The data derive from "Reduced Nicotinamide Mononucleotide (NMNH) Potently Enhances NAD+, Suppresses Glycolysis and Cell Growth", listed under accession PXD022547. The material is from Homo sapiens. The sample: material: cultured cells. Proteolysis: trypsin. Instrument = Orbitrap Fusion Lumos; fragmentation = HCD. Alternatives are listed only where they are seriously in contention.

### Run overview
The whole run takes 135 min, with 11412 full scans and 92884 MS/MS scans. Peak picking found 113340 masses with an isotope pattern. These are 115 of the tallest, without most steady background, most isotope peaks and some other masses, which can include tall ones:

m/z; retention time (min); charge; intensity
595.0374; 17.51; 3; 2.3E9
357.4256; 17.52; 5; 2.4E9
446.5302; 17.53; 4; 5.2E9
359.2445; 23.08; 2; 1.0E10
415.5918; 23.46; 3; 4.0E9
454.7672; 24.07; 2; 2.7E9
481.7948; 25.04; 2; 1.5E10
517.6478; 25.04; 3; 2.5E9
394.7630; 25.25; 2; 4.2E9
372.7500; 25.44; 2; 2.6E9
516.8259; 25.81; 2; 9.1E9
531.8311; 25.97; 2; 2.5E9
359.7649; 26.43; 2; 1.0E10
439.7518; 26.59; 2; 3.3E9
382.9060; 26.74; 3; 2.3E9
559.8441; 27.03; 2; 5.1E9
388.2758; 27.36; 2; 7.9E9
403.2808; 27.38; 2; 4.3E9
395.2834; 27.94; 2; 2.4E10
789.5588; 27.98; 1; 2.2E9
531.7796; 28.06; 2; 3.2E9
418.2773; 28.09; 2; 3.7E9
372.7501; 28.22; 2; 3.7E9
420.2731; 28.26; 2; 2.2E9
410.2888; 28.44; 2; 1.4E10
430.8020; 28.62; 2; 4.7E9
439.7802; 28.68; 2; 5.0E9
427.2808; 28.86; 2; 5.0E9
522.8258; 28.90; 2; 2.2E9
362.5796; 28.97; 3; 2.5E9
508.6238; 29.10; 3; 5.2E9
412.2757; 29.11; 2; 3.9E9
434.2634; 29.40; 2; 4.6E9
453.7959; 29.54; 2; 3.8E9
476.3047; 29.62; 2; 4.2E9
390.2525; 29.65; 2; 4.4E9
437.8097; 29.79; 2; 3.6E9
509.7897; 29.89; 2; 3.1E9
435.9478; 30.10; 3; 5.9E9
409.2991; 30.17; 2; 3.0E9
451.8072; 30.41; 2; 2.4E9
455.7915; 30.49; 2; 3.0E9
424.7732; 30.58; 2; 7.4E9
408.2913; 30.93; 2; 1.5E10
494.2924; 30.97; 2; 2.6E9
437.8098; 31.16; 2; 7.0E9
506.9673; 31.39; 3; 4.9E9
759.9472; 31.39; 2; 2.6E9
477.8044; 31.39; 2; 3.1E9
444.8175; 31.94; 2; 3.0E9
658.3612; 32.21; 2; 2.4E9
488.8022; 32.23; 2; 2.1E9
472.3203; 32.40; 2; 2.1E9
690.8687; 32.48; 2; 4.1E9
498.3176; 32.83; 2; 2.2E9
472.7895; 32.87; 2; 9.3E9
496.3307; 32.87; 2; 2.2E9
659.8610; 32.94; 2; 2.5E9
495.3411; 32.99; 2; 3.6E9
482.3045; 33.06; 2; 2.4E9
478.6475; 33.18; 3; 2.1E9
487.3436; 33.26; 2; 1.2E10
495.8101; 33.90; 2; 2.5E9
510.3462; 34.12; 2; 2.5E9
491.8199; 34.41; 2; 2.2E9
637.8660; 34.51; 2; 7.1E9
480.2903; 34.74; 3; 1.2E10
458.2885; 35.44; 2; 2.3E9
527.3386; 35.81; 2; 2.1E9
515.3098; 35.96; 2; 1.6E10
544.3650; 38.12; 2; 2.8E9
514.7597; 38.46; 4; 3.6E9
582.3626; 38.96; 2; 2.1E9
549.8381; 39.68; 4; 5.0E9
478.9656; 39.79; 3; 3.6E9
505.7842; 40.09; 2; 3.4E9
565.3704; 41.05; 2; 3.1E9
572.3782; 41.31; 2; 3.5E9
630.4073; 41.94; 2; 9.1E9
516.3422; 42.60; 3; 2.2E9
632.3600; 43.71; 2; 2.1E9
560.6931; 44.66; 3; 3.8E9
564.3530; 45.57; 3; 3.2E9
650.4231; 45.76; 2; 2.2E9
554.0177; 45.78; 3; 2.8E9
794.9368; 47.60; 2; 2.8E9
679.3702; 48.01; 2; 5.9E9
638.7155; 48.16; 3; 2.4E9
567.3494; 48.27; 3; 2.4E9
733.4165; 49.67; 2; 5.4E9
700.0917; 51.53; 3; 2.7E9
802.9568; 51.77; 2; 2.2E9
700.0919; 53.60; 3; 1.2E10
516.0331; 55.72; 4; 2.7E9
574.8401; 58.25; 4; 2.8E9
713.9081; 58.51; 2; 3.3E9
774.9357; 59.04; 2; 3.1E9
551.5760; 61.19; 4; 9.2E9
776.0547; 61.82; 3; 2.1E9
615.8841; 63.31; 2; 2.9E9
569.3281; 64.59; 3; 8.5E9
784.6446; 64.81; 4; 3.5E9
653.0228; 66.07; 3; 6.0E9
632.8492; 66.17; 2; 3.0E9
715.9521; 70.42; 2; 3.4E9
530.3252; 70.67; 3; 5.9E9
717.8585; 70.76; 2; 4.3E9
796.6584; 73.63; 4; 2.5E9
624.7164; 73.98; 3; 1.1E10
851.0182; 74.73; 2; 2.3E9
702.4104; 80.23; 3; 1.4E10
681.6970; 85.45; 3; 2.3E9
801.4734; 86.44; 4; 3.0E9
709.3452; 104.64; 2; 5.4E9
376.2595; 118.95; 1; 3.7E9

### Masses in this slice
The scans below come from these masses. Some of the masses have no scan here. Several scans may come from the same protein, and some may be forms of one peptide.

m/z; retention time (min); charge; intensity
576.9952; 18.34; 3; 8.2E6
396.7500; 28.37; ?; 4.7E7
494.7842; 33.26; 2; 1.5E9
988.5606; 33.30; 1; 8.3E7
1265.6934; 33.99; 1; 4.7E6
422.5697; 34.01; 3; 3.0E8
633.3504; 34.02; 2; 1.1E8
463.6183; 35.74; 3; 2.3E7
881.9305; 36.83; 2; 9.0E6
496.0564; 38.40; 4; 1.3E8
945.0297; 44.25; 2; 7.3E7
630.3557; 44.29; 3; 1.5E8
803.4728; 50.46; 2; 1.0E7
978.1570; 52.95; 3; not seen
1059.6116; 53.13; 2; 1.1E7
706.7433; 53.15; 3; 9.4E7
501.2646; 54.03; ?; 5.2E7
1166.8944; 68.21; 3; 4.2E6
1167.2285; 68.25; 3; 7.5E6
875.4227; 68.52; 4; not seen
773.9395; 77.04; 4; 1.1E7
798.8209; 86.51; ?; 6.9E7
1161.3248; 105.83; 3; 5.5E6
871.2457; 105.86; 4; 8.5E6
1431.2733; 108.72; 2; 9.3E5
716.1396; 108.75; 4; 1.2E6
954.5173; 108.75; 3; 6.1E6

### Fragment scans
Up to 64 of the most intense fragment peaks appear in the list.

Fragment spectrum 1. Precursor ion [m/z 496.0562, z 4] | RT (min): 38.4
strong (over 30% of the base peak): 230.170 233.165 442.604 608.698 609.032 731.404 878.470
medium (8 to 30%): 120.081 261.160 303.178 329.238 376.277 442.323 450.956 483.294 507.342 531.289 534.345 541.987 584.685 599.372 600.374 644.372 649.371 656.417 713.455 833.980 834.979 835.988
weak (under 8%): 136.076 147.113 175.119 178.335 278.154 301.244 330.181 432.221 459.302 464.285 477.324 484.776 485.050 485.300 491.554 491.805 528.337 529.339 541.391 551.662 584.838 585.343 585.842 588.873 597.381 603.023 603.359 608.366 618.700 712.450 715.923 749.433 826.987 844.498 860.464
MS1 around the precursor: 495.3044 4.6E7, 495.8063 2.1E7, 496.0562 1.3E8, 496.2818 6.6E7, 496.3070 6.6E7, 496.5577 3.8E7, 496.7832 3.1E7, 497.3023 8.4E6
Rank 1: [TMT6plex]-VIVDK[TMT6plex]YRDGTK[TMT6plex] [0.99]
What each peak is:
- y1+, 376.277
- y2+, 477.324
- y3+, 534.345
- y4+, 649.371
- y6++, 484.776
- y7+++, 442.604
- y10++, 826.987
- y10+++, 551.662
- b1+, 329.238
- b2+, 442.323
- b3+, 541.391
- b4+, 656.417
- b5++, 507.342
- b6++, 588.873
- b8+++, 483.294
- b8-NH3++, 715.923
- a1+, 301.244
- precursor-H2O++++, 491.554
- precursor-NH3++++, 491.805
- immonium Y, 136.076
- cleaved tag, 230.170

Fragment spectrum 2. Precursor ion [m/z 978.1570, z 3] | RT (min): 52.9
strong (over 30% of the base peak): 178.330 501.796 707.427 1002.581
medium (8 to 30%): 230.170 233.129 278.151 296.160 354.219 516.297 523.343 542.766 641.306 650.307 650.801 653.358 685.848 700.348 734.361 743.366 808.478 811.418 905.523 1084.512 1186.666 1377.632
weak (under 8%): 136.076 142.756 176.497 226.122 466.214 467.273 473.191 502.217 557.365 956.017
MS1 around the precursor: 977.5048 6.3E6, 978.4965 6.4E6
Rank 1: [TMT6plex]-GQTHSAGTN[Deamidated]GTGVSMEPSPPTPSFK[TMT6plex] with an M+1 precursor [0.90]
What each peak is:
- y2+, 523.343
- y4+, 707.427
- y4++, 354.219
- y5+, 808.478
- y6+, 905.523
- y7+, 1002.581
- y7++, 501.796
- y9+, 1186.666
- b3+, 516.297
- b4+, 653.358
- b6+, 811.418
- b9+, 1084.512
- b9++, 542.766
- b12++, 650.307
- b14++, 743.366
- b12-H2O++, 641.306
- b14-H2O++, 734.361
- internal PPT-H2O, 278.151
- internal PPT, 296.160
- cleaved tag, 230.170

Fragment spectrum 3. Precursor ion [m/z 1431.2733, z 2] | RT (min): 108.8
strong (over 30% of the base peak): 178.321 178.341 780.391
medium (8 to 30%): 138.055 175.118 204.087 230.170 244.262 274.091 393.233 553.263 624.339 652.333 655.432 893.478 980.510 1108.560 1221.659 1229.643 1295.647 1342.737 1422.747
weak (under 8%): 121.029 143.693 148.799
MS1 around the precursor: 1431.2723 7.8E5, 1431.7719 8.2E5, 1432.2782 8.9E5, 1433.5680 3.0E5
Rank 1: [TMT6plex]-YC[Carbamidomethyl]VQLSQIQGLIGSVEEQLAQLR [0.99]
What each peak is:
- y1+, 175.118
- y11+, 1229.643
- y12+, 1342.737
- b1+, 393.233
- b2+, 553.263
- b3+, 652.333
- b4+, 780.391
- b5+, 893.478
- b6+, 980.510
- b7+, 1108.560
- b8+, 1221.659
- a3+, 624.339
- precursor-NH3++, 1422.747
- cleaved tag, 230.170

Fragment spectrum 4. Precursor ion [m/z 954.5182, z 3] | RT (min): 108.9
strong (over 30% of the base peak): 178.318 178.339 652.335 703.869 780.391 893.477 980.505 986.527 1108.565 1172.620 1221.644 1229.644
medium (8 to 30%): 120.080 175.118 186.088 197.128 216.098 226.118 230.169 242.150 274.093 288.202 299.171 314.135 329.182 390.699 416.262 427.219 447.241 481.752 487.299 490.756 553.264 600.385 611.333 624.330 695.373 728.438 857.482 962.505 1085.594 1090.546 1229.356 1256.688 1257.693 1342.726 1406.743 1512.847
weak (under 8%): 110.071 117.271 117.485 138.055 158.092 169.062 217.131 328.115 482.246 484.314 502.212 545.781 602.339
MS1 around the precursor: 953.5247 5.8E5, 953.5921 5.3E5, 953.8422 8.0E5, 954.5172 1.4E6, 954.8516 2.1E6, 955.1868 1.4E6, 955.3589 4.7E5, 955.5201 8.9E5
Same neutral mass as scan 3, at another charge and at about the same time. Recurring here: that scan's b4+, b5+, b6+, b7+, b8+, y1+, y11+ and y12+.
Rank 1: [TMT6plex]-YC[Carbamidomethyl]VQLSQIQGLIGSVEEQLAQLR [0.99]
What each peak is:
- y1+, 175.118
- y2+, 288.202
- y3+, 416.262
- y4+, 487.299
- y5+, 600.385
- y6+, 728.438
- y7+, 857.482
- y8+, 986.527
- y9+, 1085.594
- y10+, 1172.620
- y11+, 1229.644
- y12+, 1342.726
- y14+, 1512.847
- b2+, 553.264
- b3+, 652.335
- b4+, 780.391
- b5+, 893.477
- b6+, 980.505
- b7+, 1108.565
- b8+, 1221.644
- b10+, 1406.743
- y1-NH3+, 158.092
- b6-H2O+, 962.505
- b7-H2O+, 1090.546
- a3+, 624.330
- internal QG, 186.088
- internal SQ, 216.098
- internal QL, 242.150
- internal IQG, 299.171
- internal QLS, 329.182
- cleaved tag, 230.169

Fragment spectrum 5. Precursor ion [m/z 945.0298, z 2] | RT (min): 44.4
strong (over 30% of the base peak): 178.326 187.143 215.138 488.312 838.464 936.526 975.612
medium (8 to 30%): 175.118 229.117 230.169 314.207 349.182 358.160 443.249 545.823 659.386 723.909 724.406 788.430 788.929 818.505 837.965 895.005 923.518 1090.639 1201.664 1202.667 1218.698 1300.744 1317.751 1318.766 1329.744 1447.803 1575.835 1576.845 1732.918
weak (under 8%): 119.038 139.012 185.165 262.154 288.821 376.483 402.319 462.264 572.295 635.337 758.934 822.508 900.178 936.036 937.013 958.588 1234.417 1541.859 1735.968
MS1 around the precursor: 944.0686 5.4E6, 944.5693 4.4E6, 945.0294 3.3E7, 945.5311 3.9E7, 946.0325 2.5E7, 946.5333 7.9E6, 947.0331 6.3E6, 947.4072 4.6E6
Rank 1: TIVEEVQDGK[TMT6plex]VISSR [0.99]
What each peak is:
- y1+, 175.118
- y2+, 262.154
- y3+, 349.182
- y4+, 462.264
- y7+, 975.612
- y7++, 488.312
- y8+, 1090.639
- y8++, 545.823
- y9+, 1218.698
- y10++, 659.386
- y11++, 723.909
- y12+, 1575.835
- y12++, 788.430
- y13++, 837.965
- b2+, 215.138
- b3+, 314.207
- b4+, 443.249
- b5+, 572.295
- y7-NH3+, 958.588
- y9-NH3+, 1201.664
- y10-NH3+, 1300.744
- a2+, 187.143
- internal VE, 229.117
- internal VEE, 358.160
- cleaved tag, 230.169
- y11++ isotope, 724.406
- y12++ isotope, 788.929
- y9-NH3+ isotope, 1202.667
- y12+ isotope, 1576.845

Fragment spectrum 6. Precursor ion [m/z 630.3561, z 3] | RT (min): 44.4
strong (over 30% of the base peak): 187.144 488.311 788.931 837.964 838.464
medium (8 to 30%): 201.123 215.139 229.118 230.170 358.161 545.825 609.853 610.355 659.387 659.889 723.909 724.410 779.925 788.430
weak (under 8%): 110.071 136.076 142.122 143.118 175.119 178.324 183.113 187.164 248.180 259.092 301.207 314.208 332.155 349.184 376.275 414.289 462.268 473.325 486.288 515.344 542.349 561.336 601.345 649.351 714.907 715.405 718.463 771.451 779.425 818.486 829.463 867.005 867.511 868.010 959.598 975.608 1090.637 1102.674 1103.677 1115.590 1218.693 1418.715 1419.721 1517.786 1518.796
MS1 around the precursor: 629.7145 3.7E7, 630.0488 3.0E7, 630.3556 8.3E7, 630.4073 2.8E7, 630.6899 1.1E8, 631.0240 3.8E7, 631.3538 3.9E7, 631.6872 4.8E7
Same neutral mass as scan 5, in a different charge state and at about the same time. Shared peaks include scan 5's y7++, y8+, y8++, y9+, y10++, y11++, y12++ and y13++.
Rank 1: TIVEEVQDGK[TMT6plex]VISSR [0.99]
What each peak is:
- y1+, 175.119
- y3+, 349.184
- y4+, 462.268
- y5+, 561.336
- y7+, 975.608
- y7++, 488.311
- y8+, 1090.637
- y8++, 545.825
- y9+, 1218.693
- y9++, 609.853
- y10++, 659.387
- y11++, 723.909
- y12++, 788.430
- y13++, 837.964
- b2+, 215.139
- b3+, 314.208
- y3-NH3+, 332.155
- y9-NH3++, 601.345
- y11-H2O++, 714.907
- y12-H2O++, 779.425
- a2+, 187.144
- internal IS-H2O, 183.113
- internal IS, 201.123
- internal VE, 229.118
- internal EE, 259.092
- internal VEE, 358.161
- cleaved tag, 230.170
- y9++ isotope, 610.355
- y10++ isotope, 659.889
- y11-H2O++ isotope, 715.405
- y12-H2O++ isotope, 779.925

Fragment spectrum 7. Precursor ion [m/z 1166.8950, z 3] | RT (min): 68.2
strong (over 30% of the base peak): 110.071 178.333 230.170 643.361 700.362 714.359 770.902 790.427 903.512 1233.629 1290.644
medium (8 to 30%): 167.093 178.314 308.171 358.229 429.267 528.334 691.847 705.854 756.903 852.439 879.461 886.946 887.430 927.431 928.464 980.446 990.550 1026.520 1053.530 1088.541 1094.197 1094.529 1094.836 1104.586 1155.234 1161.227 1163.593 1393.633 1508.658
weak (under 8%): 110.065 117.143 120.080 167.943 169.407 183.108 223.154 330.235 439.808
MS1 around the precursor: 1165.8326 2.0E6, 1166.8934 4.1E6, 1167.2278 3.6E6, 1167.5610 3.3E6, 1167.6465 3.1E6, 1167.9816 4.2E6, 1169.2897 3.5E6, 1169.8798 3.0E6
Rank 1: [TMT6plex]-QAVDFLSNEGHIYSTVDDDHFK[TMT6plex]STDAE [0.99]
What each peak is:
- y6+, 879.461
- y7+, 1026.520
- y8+, 1163.593
- y10+, 1393.633
- y11+, 1508.658
- b1+, 358.229
- b2+, 429.267
- b3+, 528.334
- b4+, 643.361
- b5+, 790.427
- b6+, 903.512
- b7+, 990.550
- b8+, 1104.586
- b9+, 1233.629
- b10+, 1290.644
- b11++, 714.359
- b12++, 770.902
- b13++, 852.439
- b17++, 1053.530
- b11-NH3++, 705.854
- b14-H2O++, 886.946
- b14-NH3++, 887.430
- a1+, 330.235
- precursor-NH3+++, 1161.227
- internal GHI, 308.171
- immonium H, 110.071
- immonium F, 120.080
- cleaved tag, 230.170

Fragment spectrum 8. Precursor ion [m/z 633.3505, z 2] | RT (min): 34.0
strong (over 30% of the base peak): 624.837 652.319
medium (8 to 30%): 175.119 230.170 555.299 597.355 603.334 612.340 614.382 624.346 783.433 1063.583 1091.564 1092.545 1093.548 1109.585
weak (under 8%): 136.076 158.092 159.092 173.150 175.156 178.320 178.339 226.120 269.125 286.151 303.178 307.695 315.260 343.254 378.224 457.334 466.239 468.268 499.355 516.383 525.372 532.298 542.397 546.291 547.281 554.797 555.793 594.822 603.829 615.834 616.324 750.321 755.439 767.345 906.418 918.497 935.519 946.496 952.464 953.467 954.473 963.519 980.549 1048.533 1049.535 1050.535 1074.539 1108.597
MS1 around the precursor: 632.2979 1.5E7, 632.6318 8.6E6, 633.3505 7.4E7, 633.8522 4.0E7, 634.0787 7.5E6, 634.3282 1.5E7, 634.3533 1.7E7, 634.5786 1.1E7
Rank 1: [TMT6plex]-IRDWYQR [0.99]
What each peak is:
- y1+, 175.119
- y2+, 303.178
- y3+, 466.239
- y4+, 652.319
- y5+, 767.345
- b1+, 343.254
- b2+, 499.355
- b3+, 614.382
- b5+, 963.519
- b6++, 546.291
- y1-NH3+, 158.092
- y2-NH3+, 286.151
- y5-NH3+, 750.321
- y6-NH3+, 906.418
- b3-NH3+, 597.355
- b4-NH3+, 783.433
- b5-NH3+, 946.496
- a1+, 315.260
- precursor-H2O++, 624.346
- precursor-NH3++, 624.837
- immonium Y, 136.076
- immonium W, 159.092
- cleaved tag, 230.170

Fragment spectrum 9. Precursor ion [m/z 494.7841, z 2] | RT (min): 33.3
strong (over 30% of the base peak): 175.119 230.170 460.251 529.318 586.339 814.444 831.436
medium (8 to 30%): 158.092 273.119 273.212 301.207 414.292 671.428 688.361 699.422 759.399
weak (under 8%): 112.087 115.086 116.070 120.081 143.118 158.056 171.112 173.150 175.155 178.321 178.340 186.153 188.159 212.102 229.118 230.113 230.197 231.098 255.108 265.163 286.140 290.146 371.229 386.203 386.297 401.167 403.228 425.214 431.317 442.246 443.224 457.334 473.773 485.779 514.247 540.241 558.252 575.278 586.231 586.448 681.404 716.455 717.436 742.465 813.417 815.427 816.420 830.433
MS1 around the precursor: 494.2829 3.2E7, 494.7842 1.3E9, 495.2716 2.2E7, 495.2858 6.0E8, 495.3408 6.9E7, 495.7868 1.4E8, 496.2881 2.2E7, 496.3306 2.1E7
Rank 1: [TMT6plex]-AIDGLDR [0.99]
What each peak is:
- y1+, 175.119
- y2+, 290.146
- y3+, 403.228
- y4+, 460.251
- y5+, 575.278
- y6+, 688.361
- b1+, 301.207
- b2+, 414.292
- b3+, 529.318
- b4+, 586.339
- b5+, 699.422
- b6+, 814.444
- y1-NH3+, 158.092
- y2-NH3+, 273.119
- y3-NH3+, 386.203
- y4-NH3+, 443.224
- y5-NH3+, 558.252
- a1+, 273.212
- a2+, 386.297
- a5+, 671.428
- precursor-H2O++, 485.779
- internal GL-CO, 143.118
- internal GL, 171.112
- internal ID, 229.118
- internal IDG, 286.140
- internal DGLD, 401.167
- immonium R-NH3, 112.087
- cleaved tag, 230.170

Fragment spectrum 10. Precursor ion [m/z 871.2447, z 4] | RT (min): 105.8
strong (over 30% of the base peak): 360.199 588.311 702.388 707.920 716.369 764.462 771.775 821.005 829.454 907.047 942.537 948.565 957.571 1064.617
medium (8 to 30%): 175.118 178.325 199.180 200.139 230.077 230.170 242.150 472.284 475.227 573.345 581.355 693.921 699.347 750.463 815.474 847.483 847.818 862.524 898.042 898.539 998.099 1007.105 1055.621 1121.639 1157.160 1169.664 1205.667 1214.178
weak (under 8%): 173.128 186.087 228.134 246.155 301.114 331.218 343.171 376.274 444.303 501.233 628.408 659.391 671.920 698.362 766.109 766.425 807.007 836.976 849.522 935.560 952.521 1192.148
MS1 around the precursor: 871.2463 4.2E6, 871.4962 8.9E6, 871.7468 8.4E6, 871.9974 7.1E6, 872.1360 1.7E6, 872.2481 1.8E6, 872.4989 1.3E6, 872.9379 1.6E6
Rank 1: [TMT6plex]-TIEELQNK[TMT6plex]ILTATVDNANILLQIDNAR [0.99]
What each peak is:
- y1+, 175.118
- y2+, 246.155
- y3+, 360.199
- y4+, 475.227
- y5+, 588.311
- y6+, 716.369
- y7+, 829.454
- y8+, 942.537
- y9+, 1055.621
- y10+, 1169.664
- b1+, 331.218
- b2+, 444.303
- b3+, 573.345
- b4+, 702.388
- b5+, 815.474
- b8++, 707.920
- b9++, 764.462
- b10++, 821.005
- b12++, 907.047
- b13++, 957.571
- b14++, 1007.105
- b15++, 1064.617
- b16++, 1121.639
- b17++, 1157.160
- b18++, 1214.178
- y3-NH3+, 343.171
- y6-H2O+, 698.362
- y6-NH3+, 699.347
- b11-H2O++, 862.524
- b12-H2O++, 898.042
- b12-NH3++, 898.539
- b13-H2O++, 948.565
- b14-H2O++, 998.099
- b18-NH3++, 1205.667
- internal NA, 186.087
- internal NI-CO, 200.139
- internal NI, 228.134
- internal DN, 230.077
- internal LQ, 242.150
- internal DNA, 301.114
- cleaved tag, 230.170

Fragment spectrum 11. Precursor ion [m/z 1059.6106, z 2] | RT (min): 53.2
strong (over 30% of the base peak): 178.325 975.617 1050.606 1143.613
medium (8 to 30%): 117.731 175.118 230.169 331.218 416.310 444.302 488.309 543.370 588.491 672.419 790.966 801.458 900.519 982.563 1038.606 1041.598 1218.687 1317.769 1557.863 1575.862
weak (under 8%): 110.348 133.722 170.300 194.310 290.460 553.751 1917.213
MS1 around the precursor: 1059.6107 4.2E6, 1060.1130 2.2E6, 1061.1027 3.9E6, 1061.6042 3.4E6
Relative to scan 6, this peptide measures about 229.16 Da heavier. The peaks in common include scan 6's y1+, y7+, y7++ and y9+. Shifted by that mass: that scan's b2+ to 444.302, b3+ to 543.370.
Rank 1: [TMT6plex]-TIVEEVQDGK[TMT6plex]VISSR [0.99]
What each peak is:
- y1+, 175.118
- y7+, 975.617
- y7++, 488.309
- y9+, 1218.687
- y10+, 1317.769
- y12+, 1575.862
- b1+, 331.218
- b2+, 444.302
- b3+, 543.370
- b4+, 672.419
- b5+, 801.458
- b6+, 900.519
- b8+, 1143.613
- b10+, 1557.863
- a2+, 416.310
- precursor-H2O++, 1050.606
- cleaved tag, 230.169

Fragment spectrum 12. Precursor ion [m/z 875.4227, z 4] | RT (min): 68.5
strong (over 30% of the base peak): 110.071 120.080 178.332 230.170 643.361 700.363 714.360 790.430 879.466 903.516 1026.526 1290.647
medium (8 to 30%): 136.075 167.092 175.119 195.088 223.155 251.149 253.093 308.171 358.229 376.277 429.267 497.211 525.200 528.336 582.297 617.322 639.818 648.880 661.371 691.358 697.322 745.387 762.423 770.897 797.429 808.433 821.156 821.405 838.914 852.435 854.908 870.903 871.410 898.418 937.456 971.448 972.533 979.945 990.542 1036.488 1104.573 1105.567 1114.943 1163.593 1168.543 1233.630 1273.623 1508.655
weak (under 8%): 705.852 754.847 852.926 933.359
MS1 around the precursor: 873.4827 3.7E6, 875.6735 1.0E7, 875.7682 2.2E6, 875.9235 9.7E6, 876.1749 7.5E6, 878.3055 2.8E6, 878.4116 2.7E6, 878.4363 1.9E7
The same neutral mass as scan 7, at another charge and at about the same time. The peaks in common include that scan's b10+, b11++, b12++, b13++, y6+, y7+, y8+ and y11+.
Rank 1: [TMT6plex]-QAVDFLSNEGHIYSTVDDDHFK[TMT6plex]STDAE [0.99]
What each peak is:
- y6+, 879.466
- y7+, 1026.526
- y8+, 1163.593
- y8++, 582.297
- y9++, 639.818
- y10++, 697.322
- y11+, 1508.655
- y11++, 754.847
- y13++, 854.908
- y14++, 898.418
- y15++, 979.945
- y16++, 1036.488
- b1+, 358.229
- b2+, 429.267
- b3+, 528.336
- b4+, 643.361
- b5+, 790.430
- b6+, 903.516
- b7+, 990.542
- b8+, 1104.573
- b9+, 1233.630
- b10+, 1290.647
- b11++, 714.360
- b12++, 770.897
- b13++, 852.435
- b19++, 1168.543
- y15-NH3++, 971.448
- b7-H2O+, 972.533
- b10-NH3+, 1273.623
- b11-NH3++, 705.852
- b15-H2O++, 937.456
- precursor-H2O++++, 870.903
- internal GH-CO, 167.092
- internal GH, 195.088
- internal HI-CO, 223.155
- internal HI, 251.149
- internal DH, 253.093
- internal GHI, 308.171
- internal K[TMT6plex]STD, 661.371
- immonium H, 110.071
- immonium F, 120.080
- immonium Y, 136.075
- cleaved tag, 230.170
- b8+ isotope, 1105.567

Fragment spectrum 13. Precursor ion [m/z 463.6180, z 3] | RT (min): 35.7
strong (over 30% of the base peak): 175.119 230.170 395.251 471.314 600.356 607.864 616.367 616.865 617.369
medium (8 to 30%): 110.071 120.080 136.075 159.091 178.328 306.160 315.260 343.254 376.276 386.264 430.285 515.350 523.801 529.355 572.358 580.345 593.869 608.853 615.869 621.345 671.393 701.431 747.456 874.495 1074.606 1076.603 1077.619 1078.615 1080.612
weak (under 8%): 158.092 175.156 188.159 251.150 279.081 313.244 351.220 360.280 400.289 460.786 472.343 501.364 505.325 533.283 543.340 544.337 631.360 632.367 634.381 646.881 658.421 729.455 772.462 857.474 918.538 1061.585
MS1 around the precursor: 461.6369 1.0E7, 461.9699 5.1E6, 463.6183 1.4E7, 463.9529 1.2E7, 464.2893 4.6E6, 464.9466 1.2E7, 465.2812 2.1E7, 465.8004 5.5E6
Rank 1: [TMT6plex]-IQEAWK[TMT6plex]R [0.99]
What each peak is:
- y1+, 175.119
- y4++, 395.251
- y5+, 918.538
- y6++, 523.801
- b1+, 343.254
- b2+, 471.314
- b3+, 600.356
- b4+, 671.393
- b5+, 857.474
- b6++, 607.864
- y1-NH3+, 158.092
- y2-NH3+, 515.350
- y3-NH3+, 701.431
- y3-NH3++, 351.220
- y4-NH3+, 772.462
- a1+, 315.260
- a3+, 572.358
- immonium W, 159.091
- cleaved tag, 230.170

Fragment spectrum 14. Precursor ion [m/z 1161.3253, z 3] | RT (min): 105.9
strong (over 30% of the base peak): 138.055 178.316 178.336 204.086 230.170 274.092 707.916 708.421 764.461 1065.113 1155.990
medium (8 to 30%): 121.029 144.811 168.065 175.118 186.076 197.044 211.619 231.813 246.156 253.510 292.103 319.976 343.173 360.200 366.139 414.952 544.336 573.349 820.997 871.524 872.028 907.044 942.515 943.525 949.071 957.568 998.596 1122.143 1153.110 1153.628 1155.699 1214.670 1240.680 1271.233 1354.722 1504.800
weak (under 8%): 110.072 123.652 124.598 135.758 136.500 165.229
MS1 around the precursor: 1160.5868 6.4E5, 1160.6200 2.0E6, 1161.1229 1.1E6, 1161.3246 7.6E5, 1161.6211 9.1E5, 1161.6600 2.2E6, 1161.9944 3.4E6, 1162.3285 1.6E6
Same neutral mass as scan 10, at another charge and at about the same time. Recurring here: that scan's b8++, b9++, b10++, b12++, b13++, y1+, y2+ and y3+.
Rank 1: [TMT6plex]-TIEELQNK[TMT6plex]ILTATVDNANILLQIDNAR [0.99]
What each peak is:
- y1+, 175.118
- y2+, 246.156
- y3+, 360.200
- y11+, 1240.680
- y12+, 1354.722
- b3+, 573.349
- b6+, 943.525
- b8++, 707.916
- b9++, 764.461
- b10++, 820.997
- b11++, 871.524
- b12++, 907.044
- b13++, 957.568
- y3-NH3+, 343.173
- b14-NH3++, 998.596
- cleaved tag, 230.170
- b8++ isotope, 708.421
- b11++ isotope, 872.028

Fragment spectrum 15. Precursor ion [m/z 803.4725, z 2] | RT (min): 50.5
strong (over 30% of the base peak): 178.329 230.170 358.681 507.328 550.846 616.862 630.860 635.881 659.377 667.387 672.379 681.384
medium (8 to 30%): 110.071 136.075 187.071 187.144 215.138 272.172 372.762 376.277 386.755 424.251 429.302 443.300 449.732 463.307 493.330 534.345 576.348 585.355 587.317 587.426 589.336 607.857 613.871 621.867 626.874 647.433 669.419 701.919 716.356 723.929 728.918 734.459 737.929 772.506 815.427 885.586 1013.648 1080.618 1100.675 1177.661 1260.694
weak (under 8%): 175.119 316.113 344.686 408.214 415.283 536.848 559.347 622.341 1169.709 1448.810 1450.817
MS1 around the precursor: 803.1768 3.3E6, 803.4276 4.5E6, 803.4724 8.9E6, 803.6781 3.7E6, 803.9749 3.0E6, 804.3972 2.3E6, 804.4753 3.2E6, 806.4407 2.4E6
Rank 1: [TMT6plex]-K[TMT6plex]GGALQSC[Carbamidomethyl]TII [0.80] / other [0.20]
What each peak is:
- b1+, 587.426
- b4+, 772.506
- b5+, 885.586
- b5++, 443.300
- b6+, 1013.648
- b6++, 507.328
- b7+, 1100.675
- b7++, 550.846
- b8+, 1260.694
- b8++, 630.860
- b9++, 681.384
- b10++, 737.929
- b8-NH3++, 622.341
- b9-H2O++, 672.379
- b10-H2O++, 728.918
- cleaved tag, 230.170

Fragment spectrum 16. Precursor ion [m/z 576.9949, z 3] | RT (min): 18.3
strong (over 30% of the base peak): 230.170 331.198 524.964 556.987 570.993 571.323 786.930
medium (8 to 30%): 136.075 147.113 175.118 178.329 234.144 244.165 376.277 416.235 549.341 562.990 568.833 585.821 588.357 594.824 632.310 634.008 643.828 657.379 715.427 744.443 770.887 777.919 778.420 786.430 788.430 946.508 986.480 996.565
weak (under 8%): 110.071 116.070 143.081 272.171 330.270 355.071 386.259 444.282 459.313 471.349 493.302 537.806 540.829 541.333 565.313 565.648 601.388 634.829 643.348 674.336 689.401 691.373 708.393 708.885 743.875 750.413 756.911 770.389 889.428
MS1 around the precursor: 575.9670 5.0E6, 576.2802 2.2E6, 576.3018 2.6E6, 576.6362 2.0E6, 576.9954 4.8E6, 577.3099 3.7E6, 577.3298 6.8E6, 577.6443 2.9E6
Rank 1: [TMT6plex]-ADSEQPSK[TMT6plex]RPR [0.90]
What each peak is:
- y1+, 175.118
- y2+, 272.171
- y7++, 549.341
- y9++, 657.379
- b2+, 416.235
- b4+, 632.310
- y7-NH3++, 540.829
- precursor-H2O+++, 570.993
- precursor-NH3+++, 571.323
- cleaved tag, 230.170
- y7-NH3++ isotope, 541.333

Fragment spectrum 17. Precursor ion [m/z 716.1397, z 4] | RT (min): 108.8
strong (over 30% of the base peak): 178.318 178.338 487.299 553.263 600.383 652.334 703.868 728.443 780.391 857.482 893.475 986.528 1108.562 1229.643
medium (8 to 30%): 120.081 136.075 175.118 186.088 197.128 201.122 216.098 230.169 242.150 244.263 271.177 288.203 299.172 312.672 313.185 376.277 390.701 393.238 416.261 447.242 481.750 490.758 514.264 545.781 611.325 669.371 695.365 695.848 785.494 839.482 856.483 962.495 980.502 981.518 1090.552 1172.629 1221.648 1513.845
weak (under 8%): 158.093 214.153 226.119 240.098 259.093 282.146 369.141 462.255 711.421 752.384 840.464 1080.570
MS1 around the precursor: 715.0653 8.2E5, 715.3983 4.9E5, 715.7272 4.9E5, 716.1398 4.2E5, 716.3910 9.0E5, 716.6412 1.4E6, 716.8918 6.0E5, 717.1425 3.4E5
The same neutral mass as scan 3, in a different charge state and at about the same time. The peaks in common include scan 3's b3+, b4+, b5+, b6+, b7+, b8+, y1+ and y11+.
Rank 1: [TMT6plex]-YC[Carbamidomethyl]VQLSQIQGLIGSVEEQLAQLR [0.99]
What each peak is:
- y1+, 175.118
- y2+, 288.203
- y3+, 416.261
- y4+, 487.299
- y5+, 600.383
- y6+, 728.443
- y7+, 857.482
- y8+, 986.528
- y10+, 1172.629
- y11+, 1229.643
- b1+, 393.238
- b2+, 553.263
- b3+, 652.334
- b4+, 780.391
- b5+, 893.475
- b6+, 980.502
- b7+, 1108.562
- b8+, 1221.648
- y1-NH3+, 158.093
- y2-NH3+, 271.177
- y6-NH3+, 711.421
- y7-H2O+, 839.482
- y7-NH3+, 840.464
- b6-H2O+, 962.495
- b7-H2O+, 1090.552
- a7+, 1080.570
- internal QG, 186.088
- internal LS, 201.122
- internal QL-CO, 214.153
- internal SQ, 216.098
- internal QL, 242.150
- internal EE, 259.093
- internal IQG, 299.172
- internal QLA, 313.185
- immonium Y, 136.075
- cleaved tag, 230.169

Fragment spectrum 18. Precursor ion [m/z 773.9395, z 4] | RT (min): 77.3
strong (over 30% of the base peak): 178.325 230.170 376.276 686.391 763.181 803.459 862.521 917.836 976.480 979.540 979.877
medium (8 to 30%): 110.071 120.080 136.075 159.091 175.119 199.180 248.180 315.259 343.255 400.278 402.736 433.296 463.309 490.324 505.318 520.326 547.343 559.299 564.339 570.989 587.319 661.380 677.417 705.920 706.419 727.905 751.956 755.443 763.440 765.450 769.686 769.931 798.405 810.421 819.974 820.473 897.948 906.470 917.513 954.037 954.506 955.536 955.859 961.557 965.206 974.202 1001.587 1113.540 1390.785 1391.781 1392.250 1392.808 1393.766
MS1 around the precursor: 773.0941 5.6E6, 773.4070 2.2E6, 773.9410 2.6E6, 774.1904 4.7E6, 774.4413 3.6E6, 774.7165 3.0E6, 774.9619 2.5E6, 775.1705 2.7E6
Rank 1: [TMT6plex]-IFSAYIK[TMT6plex]EVEERPAPTPWGSK[TMT6plex] [0.99]
What each peak is:
- y1+, 376.276
- y2+, 463.309
- y3+, 520.326
- y4+, 706.419
- y5+, 803.459
- y11++, 727.905
- y14++, 906.470
- y20+++, 917.513
- b1+, 343.255
- b2+, 490.324
- b8++, 705.920
- b9++, 755.443
- b10++, 819.974
- y14-NH3++, 897.948
- b8-H2O+, 1392.808
- b12-NH3++, 954.037
- a1+, 315.259
- precursor-NH3++++, 769.686
- immonium F, 120.080
- immonium Y, 136.075
- immonium W, 159.091
- cleaved tag, 230.170
- precursor-NH3++++ isotope, 769.931
- b10++ isotope, 820.473

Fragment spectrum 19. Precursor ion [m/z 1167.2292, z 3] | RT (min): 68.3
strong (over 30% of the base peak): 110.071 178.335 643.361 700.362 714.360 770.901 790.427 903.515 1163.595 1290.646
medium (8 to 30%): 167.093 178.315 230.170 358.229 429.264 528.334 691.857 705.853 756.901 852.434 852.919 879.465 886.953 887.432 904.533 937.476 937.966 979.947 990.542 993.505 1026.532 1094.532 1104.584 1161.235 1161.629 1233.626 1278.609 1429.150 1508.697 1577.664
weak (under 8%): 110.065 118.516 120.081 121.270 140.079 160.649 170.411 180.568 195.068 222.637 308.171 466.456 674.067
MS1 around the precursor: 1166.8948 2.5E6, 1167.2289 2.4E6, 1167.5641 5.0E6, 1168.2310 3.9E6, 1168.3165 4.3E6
Rank 1: [TMT6plex]-QAVDFLSNEGHIYSTVDDDHFK[TMT6plex]STDAE with an M+1 precursor [0.99]
What each peak is:
- y6+, 879.465
- y7+, 1026.532
- y8+, 1163.595
- y9+, 1278.609
- y11+, 1508.697
- y15++, 979.947
- b1+, 358.229
- b2+, 429.264
- b3+, 528.334
- b4+, 643.361
- b5+, 790.427
- b6+, 903.515
- b7+, 990.542
- b8+, 1104.584
- b9+, 1233.626
- b10+, 1290.646
- b11++, 714.360
- b12++, 770.901
- b13++, 852.434
- b11-NH3++, 705.853
- b14-H2O++, 886.953
- b14-NH3++, 887.432
- b15-H2O++, 937.476
- b15-NH3++, 937.966
- precursor-NH3+++, 1161.235
- internal GHI, 308.171
- immonium H, 110.071
- immonium F, 120.081
- cleaved tag, 230.170

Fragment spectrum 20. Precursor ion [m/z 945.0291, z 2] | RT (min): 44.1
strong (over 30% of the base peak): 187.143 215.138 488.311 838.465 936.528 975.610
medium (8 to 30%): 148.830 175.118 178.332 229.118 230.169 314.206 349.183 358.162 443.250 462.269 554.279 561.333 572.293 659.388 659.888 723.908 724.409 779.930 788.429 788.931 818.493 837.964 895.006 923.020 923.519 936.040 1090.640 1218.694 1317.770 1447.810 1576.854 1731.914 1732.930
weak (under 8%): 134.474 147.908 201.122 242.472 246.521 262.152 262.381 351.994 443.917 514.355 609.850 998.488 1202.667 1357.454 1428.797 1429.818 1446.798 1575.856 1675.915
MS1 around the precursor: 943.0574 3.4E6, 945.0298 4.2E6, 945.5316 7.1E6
The same precursor as scan 5 and at about the same time. Shared peaks include scan 5's y7++, y8+, y9+, y10++, y11++, y12+, y12++ and y13++.
Rank 1: TIVEEVQDGK[TMT6plex]VISSR [0.99]
What each peak is:
- y1+, 175.118
- y2+, 262.152
- y3+, 349.183
- y4+, 462.269
- y5+, 561.333
- y7+, 975.610
- y7++, 488.311
- y8+, 1090.640
- y9+, 1218.694
- y9++, 609.850
- y10+, 1317.770
- y10++, 659.388
- y11+, 1446.798
- y11++, 723.908
- y12+, 1575.856
- y12++, 788.429
- y13++, 837.964
- b2+, 215.138
- b3+, 314.206
- b4+, 443.250
- b5+, 572.293
- y11-H2O+, 1428.797
- y12-NH3++, 779.930
- b5-H2O+, 554.279
- a2+, 187.143
- precursor-H2O++, 936.040
- precursor-NH3++, 936.528
- internal IS, 201.122
- internal VE, 229.118
- internal VEE, 358.162
- internal GK[TMT6plex]V, 514.355
- cleaved tag, 230.169
- y10++ isotope, 659.888
- y11++ isotope, 724.409
- y12+ isotope, 1576.854

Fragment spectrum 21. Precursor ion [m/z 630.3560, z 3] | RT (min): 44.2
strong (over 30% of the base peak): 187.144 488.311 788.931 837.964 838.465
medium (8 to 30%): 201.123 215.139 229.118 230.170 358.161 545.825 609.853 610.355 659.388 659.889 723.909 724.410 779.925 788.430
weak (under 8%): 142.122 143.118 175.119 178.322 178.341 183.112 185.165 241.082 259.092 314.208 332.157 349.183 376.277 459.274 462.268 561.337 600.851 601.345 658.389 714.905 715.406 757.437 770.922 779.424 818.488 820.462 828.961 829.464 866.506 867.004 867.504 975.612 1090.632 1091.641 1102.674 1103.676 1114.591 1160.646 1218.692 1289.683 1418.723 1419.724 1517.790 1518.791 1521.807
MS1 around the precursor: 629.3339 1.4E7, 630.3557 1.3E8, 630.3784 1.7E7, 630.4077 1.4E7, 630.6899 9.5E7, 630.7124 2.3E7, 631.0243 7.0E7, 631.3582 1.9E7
Same precursor as scan 6 and at about the same time. Recurring here: scan 6's y8+, y8++, y9+, y9++, y10++, y11++, y12++ and y13++.
Rank 1: TIVEEVQDGK[TMT6plex]VISSR [0.99]
What each peak is:
- y1+, 175.119
- y3+, 349.183
- y4+, 462.268
- y5+, 561.337
- y7+, 975.612
- y7++, 488.311
- y8+, 1090.632
- y8++, 545.825
- y9+, 1218.692
- y9++, 609.853
- y10++, 659.388
- y11++, 723.909
- y12++, 788.430
- y13++, 837.964
- b2+, 215.139
- b3+, 314.208
- y3-NH3+, 332.157
- y9-H2O++, 600.851
- y9-NH3++, 601.345
- y11-H2O++, 714.905
- y12-H2O++, 779.424
- y12-NH3++, 779.925
- y13-H2O++, 828.961
- a2+, 187.144
- internal IS-H2O, 183.112
- internal IS, 201.123
- internal VE, 229.118
- internal EE-H2O, 241.082
- internal EE, 259.092
- internal VEE, 358.161
- cleaved tag, 230.170
- y9++ isotope, 610.355
- y10++ isotope, 659.889
- y11++ isotope, 724.410
- y8+ isotope, 1091.641

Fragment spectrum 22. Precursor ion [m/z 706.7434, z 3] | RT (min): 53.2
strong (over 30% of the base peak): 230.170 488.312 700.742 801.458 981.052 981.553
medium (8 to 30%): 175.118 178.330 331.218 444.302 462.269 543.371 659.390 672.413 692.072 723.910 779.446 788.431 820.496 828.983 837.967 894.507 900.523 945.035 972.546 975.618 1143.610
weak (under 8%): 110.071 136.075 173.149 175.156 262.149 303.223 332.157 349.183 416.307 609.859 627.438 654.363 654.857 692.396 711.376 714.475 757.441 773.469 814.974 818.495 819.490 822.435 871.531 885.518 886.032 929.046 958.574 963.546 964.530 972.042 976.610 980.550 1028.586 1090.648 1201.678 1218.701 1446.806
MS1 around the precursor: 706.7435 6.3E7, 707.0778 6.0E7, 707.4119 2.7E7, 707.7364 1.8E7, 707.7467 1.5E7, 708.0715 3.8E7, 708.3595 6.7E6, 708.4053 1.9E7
The same neutral mass as scan 11, at another charge and at about the same time. Shared peaks include that scan's b4+, b5+, b6+, b8+, y1+, y7+, y7++ and y9+.
Rank 1: [TMT6plex]-TIVEEVQDGK[TMT6plex]VISSR [0.99]
What each peak is:
- y1+, 175.118
- y2+, 262.149
- y3+, 349.183
- y4+, 462.269
- y7+, 975.618
- y7++, 488.312
- y8+, 1090.648
- y9+, 1218.701
- y9++, 609.859
- y10++, 659.390
- y11+, 1446.806
- y11++, 723.910
- y12++, 788.431
- y13++, 837.967
- y14++, 894.507
- b1+, 331.218
- b2+, 444.302
- b3+, 543.371
- b4+, 672.413
- b5+, 801.458
- b6+, 900.523
- b7+, 1028.586
- b8+, 1143.610
- b10++, 779.446
- b11++, 828.983
- b12++, 885.518
- b13++, 929.046
- b14++, 972.546
- y3-NH3+, 332.157
- y9-NH3+, 1201.678
- b14-H2O++, 963.546
- a1+, 303.223
- a2+, 416.307
- precursor-H2O+++, 700.742
- internal GK[TMT6plex]VI, 627.438
- cleaved tag, 230.170

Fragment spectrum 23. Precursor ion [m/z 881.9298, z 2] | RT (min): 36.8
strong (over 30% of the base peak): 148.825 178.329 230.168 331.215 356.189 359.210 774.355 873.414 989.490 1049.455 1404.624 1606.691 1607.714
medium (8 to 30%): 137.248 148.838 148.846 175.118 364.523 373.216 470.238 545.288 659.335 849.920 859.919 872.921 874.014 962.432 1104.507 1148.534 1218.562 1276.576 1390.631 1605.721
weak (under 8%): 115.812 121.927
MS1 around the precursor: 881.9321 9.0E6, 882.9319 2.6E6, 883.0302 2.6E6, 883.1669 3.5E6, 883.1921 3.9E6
Rank 1: [TMT6plex]-EWNDSTSVQNPTR [0.99]
What each peak is:
- y1+, 175.118
- y3+, 373.216
- y9+, 989.490
- y10+, 1104.507
- y11+, 1218.562
- y12+, 1404.624
- b1+, 359.210
- b2+, 545.288
- b3+, 659.335
- b4+, 774.355
- b6+, 962.432
- b7+, 1049.455
- b8+, 1148.534
- b9+, 1276.576
- b10+, 1390.631
- y3-NH3+, 356.189
- y4-NH3+, 470.238
- a1+, 331.215
- precursor-H2O++, 872.921
- precursor-NH3++, 873.414
- cleaved tag, 230.168

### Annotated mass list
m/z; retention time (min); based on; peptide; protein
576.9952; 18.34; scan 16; [TMT6plex]-ADSEQPSK[TMT6plex]RPR; SAMHD1
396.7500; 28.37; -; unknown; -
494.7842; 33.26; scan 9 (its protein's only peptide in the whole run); [TMT6plex]-AIDGLDR; AKR1C3 (rests on one peptide)
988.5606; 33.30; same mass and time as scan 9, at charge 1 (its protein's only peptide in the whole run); [TMT6plex]-AIDGLDR; AKR1C3 (rests on one peptide)
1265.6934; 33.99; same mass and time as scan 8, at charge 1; [TMT6plex]-IRDWYQR; KRT17 (or a close relative), a contaminant
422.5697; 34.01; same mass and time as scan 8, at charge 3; [TMT6plex]-IRDWYQR; KRT17 (or a close relative), a contaminant
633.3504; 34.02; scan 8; [TMT6plex]-IRDWYQR; KRT17 (or a close relative), a contaminant
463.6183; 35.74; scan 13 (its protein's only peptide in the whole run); [TMT6plex]-IQEAWK[TMT6plex]R; SFXN4 (rests on one peptide)
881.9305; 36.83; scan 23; [TMT6plex]-EWNDSTSVQNPTR; SAMHD1
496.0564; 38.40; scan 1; [TMT6plex]-VIVDK[TMT6plex]YRDGTK[TMT6plex]; CNP
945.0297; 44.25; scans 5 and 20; TIVEEVQDGK[TMT6plex]VISSR; KRT17 (or a close relative), a contaminant
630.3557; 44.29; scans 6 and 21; TIVEEVQDGK[TMT6plex]VISSR; KRT17 (or a close relative), a contaminant
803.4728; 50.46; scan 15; [TMT6plex]-K[TMT6plex]GGALQSC[Carbamidomethyl]TII (uncertain); CNP, if the peptide is right
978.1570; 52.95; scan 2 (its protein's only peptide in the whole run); [TMT6plex]-GQTHSAGTN[Deamidated]GTGVSMEPSPPTPSFK[TMT6plex] with an M+1 precursor; SPATS2 (rests on one peptide)
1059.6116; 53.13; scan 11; [TMT6plex]-TIVEEVQDGK[TMT6plex]VISSR; KRT17 (or a close relative), a contaminant
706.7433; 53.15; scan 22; [TMT6plex]-TIVEEVQDGK[TMT6plex]VISSR; KRT17 (or a close relative), a contaminant
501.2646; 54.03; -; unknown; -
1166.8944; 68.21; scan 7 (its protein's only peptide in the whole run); [TMT6plex]-QAVDFLSNEGHIYSTVDDDHFK[TMT6plex]STDAE; RPA2 (rests on one peptide)
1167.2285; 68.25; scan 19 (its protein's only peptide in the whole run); [TMT6plex]-QAVDFLSNEGHIYSTVDDDHFK[TMT6plex]STDAE with an M+1 precursor; RPA2 (rests on one peptide)
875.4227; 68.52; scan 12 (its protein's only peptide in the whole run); [TMT6plex]-QAVDFLSNEGHIYSTVDDDHFK[TMT6plex]STDAE; RPA2 (rests on one peptide)
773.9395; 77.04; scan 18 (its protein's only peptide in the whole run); [TMT6plex]-IFSAYIK[TMT6plex]EVEERPAPTPWGSK[TMT6plex]; ARPC1B (rests on one peptide)
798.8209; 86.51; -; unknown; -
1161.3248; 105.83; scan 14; [TMT6plex]-TIEELQNK[TMT6plex]ILTATVDNANILLQIDNAR; KRT17 (or a close relative), a contaminant
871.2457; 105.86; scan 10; [TMT6plex]-TIEELQNK[TMT6plex]ILTATVDNANILLQIDNAR; KRT17 (or a close relative), a contaminant
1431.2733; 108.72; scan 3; [TMT6plex]-YC[Carbamidomethyl]VQLSQIQGLIGSVEEQLAQLR; KRT17 (or a close relative), a contaminant
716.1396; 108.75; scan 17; [TMT6plex]-YC[Carbamidomethyl]VQLSQIQGLIGSVEEQLAQLR; KRT17 (or a close relative), a contaminant
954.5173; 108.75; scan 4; [TMT6plex]-YC[Carbamidomethyl]VQLSQIQGLIGSVEEQLAQLR; KRT17 (or a close relative), a contaminant

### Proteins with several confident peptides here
- Scans 3, 4, 5, 6, 8, 10, 11, 14, 17, 20, 21 and 22: 4 peptides of Keratin, type I cytoskeletal 17 (KRT17, Q04695), a common contaminant. These scans cover residues 116-122, 137-163, 335-357 and 410-424 of its 432 residues. 1 of the peptides could also come from a close relative.
- Scans 16 and 23: 2 peptides of Deoxynucleoside triphosphate triphosphohydrolase SAMHD1 (SAMHD1, Q9Y3Z3). These scans cover residues 4-14 and 597-609 of its 626 residues.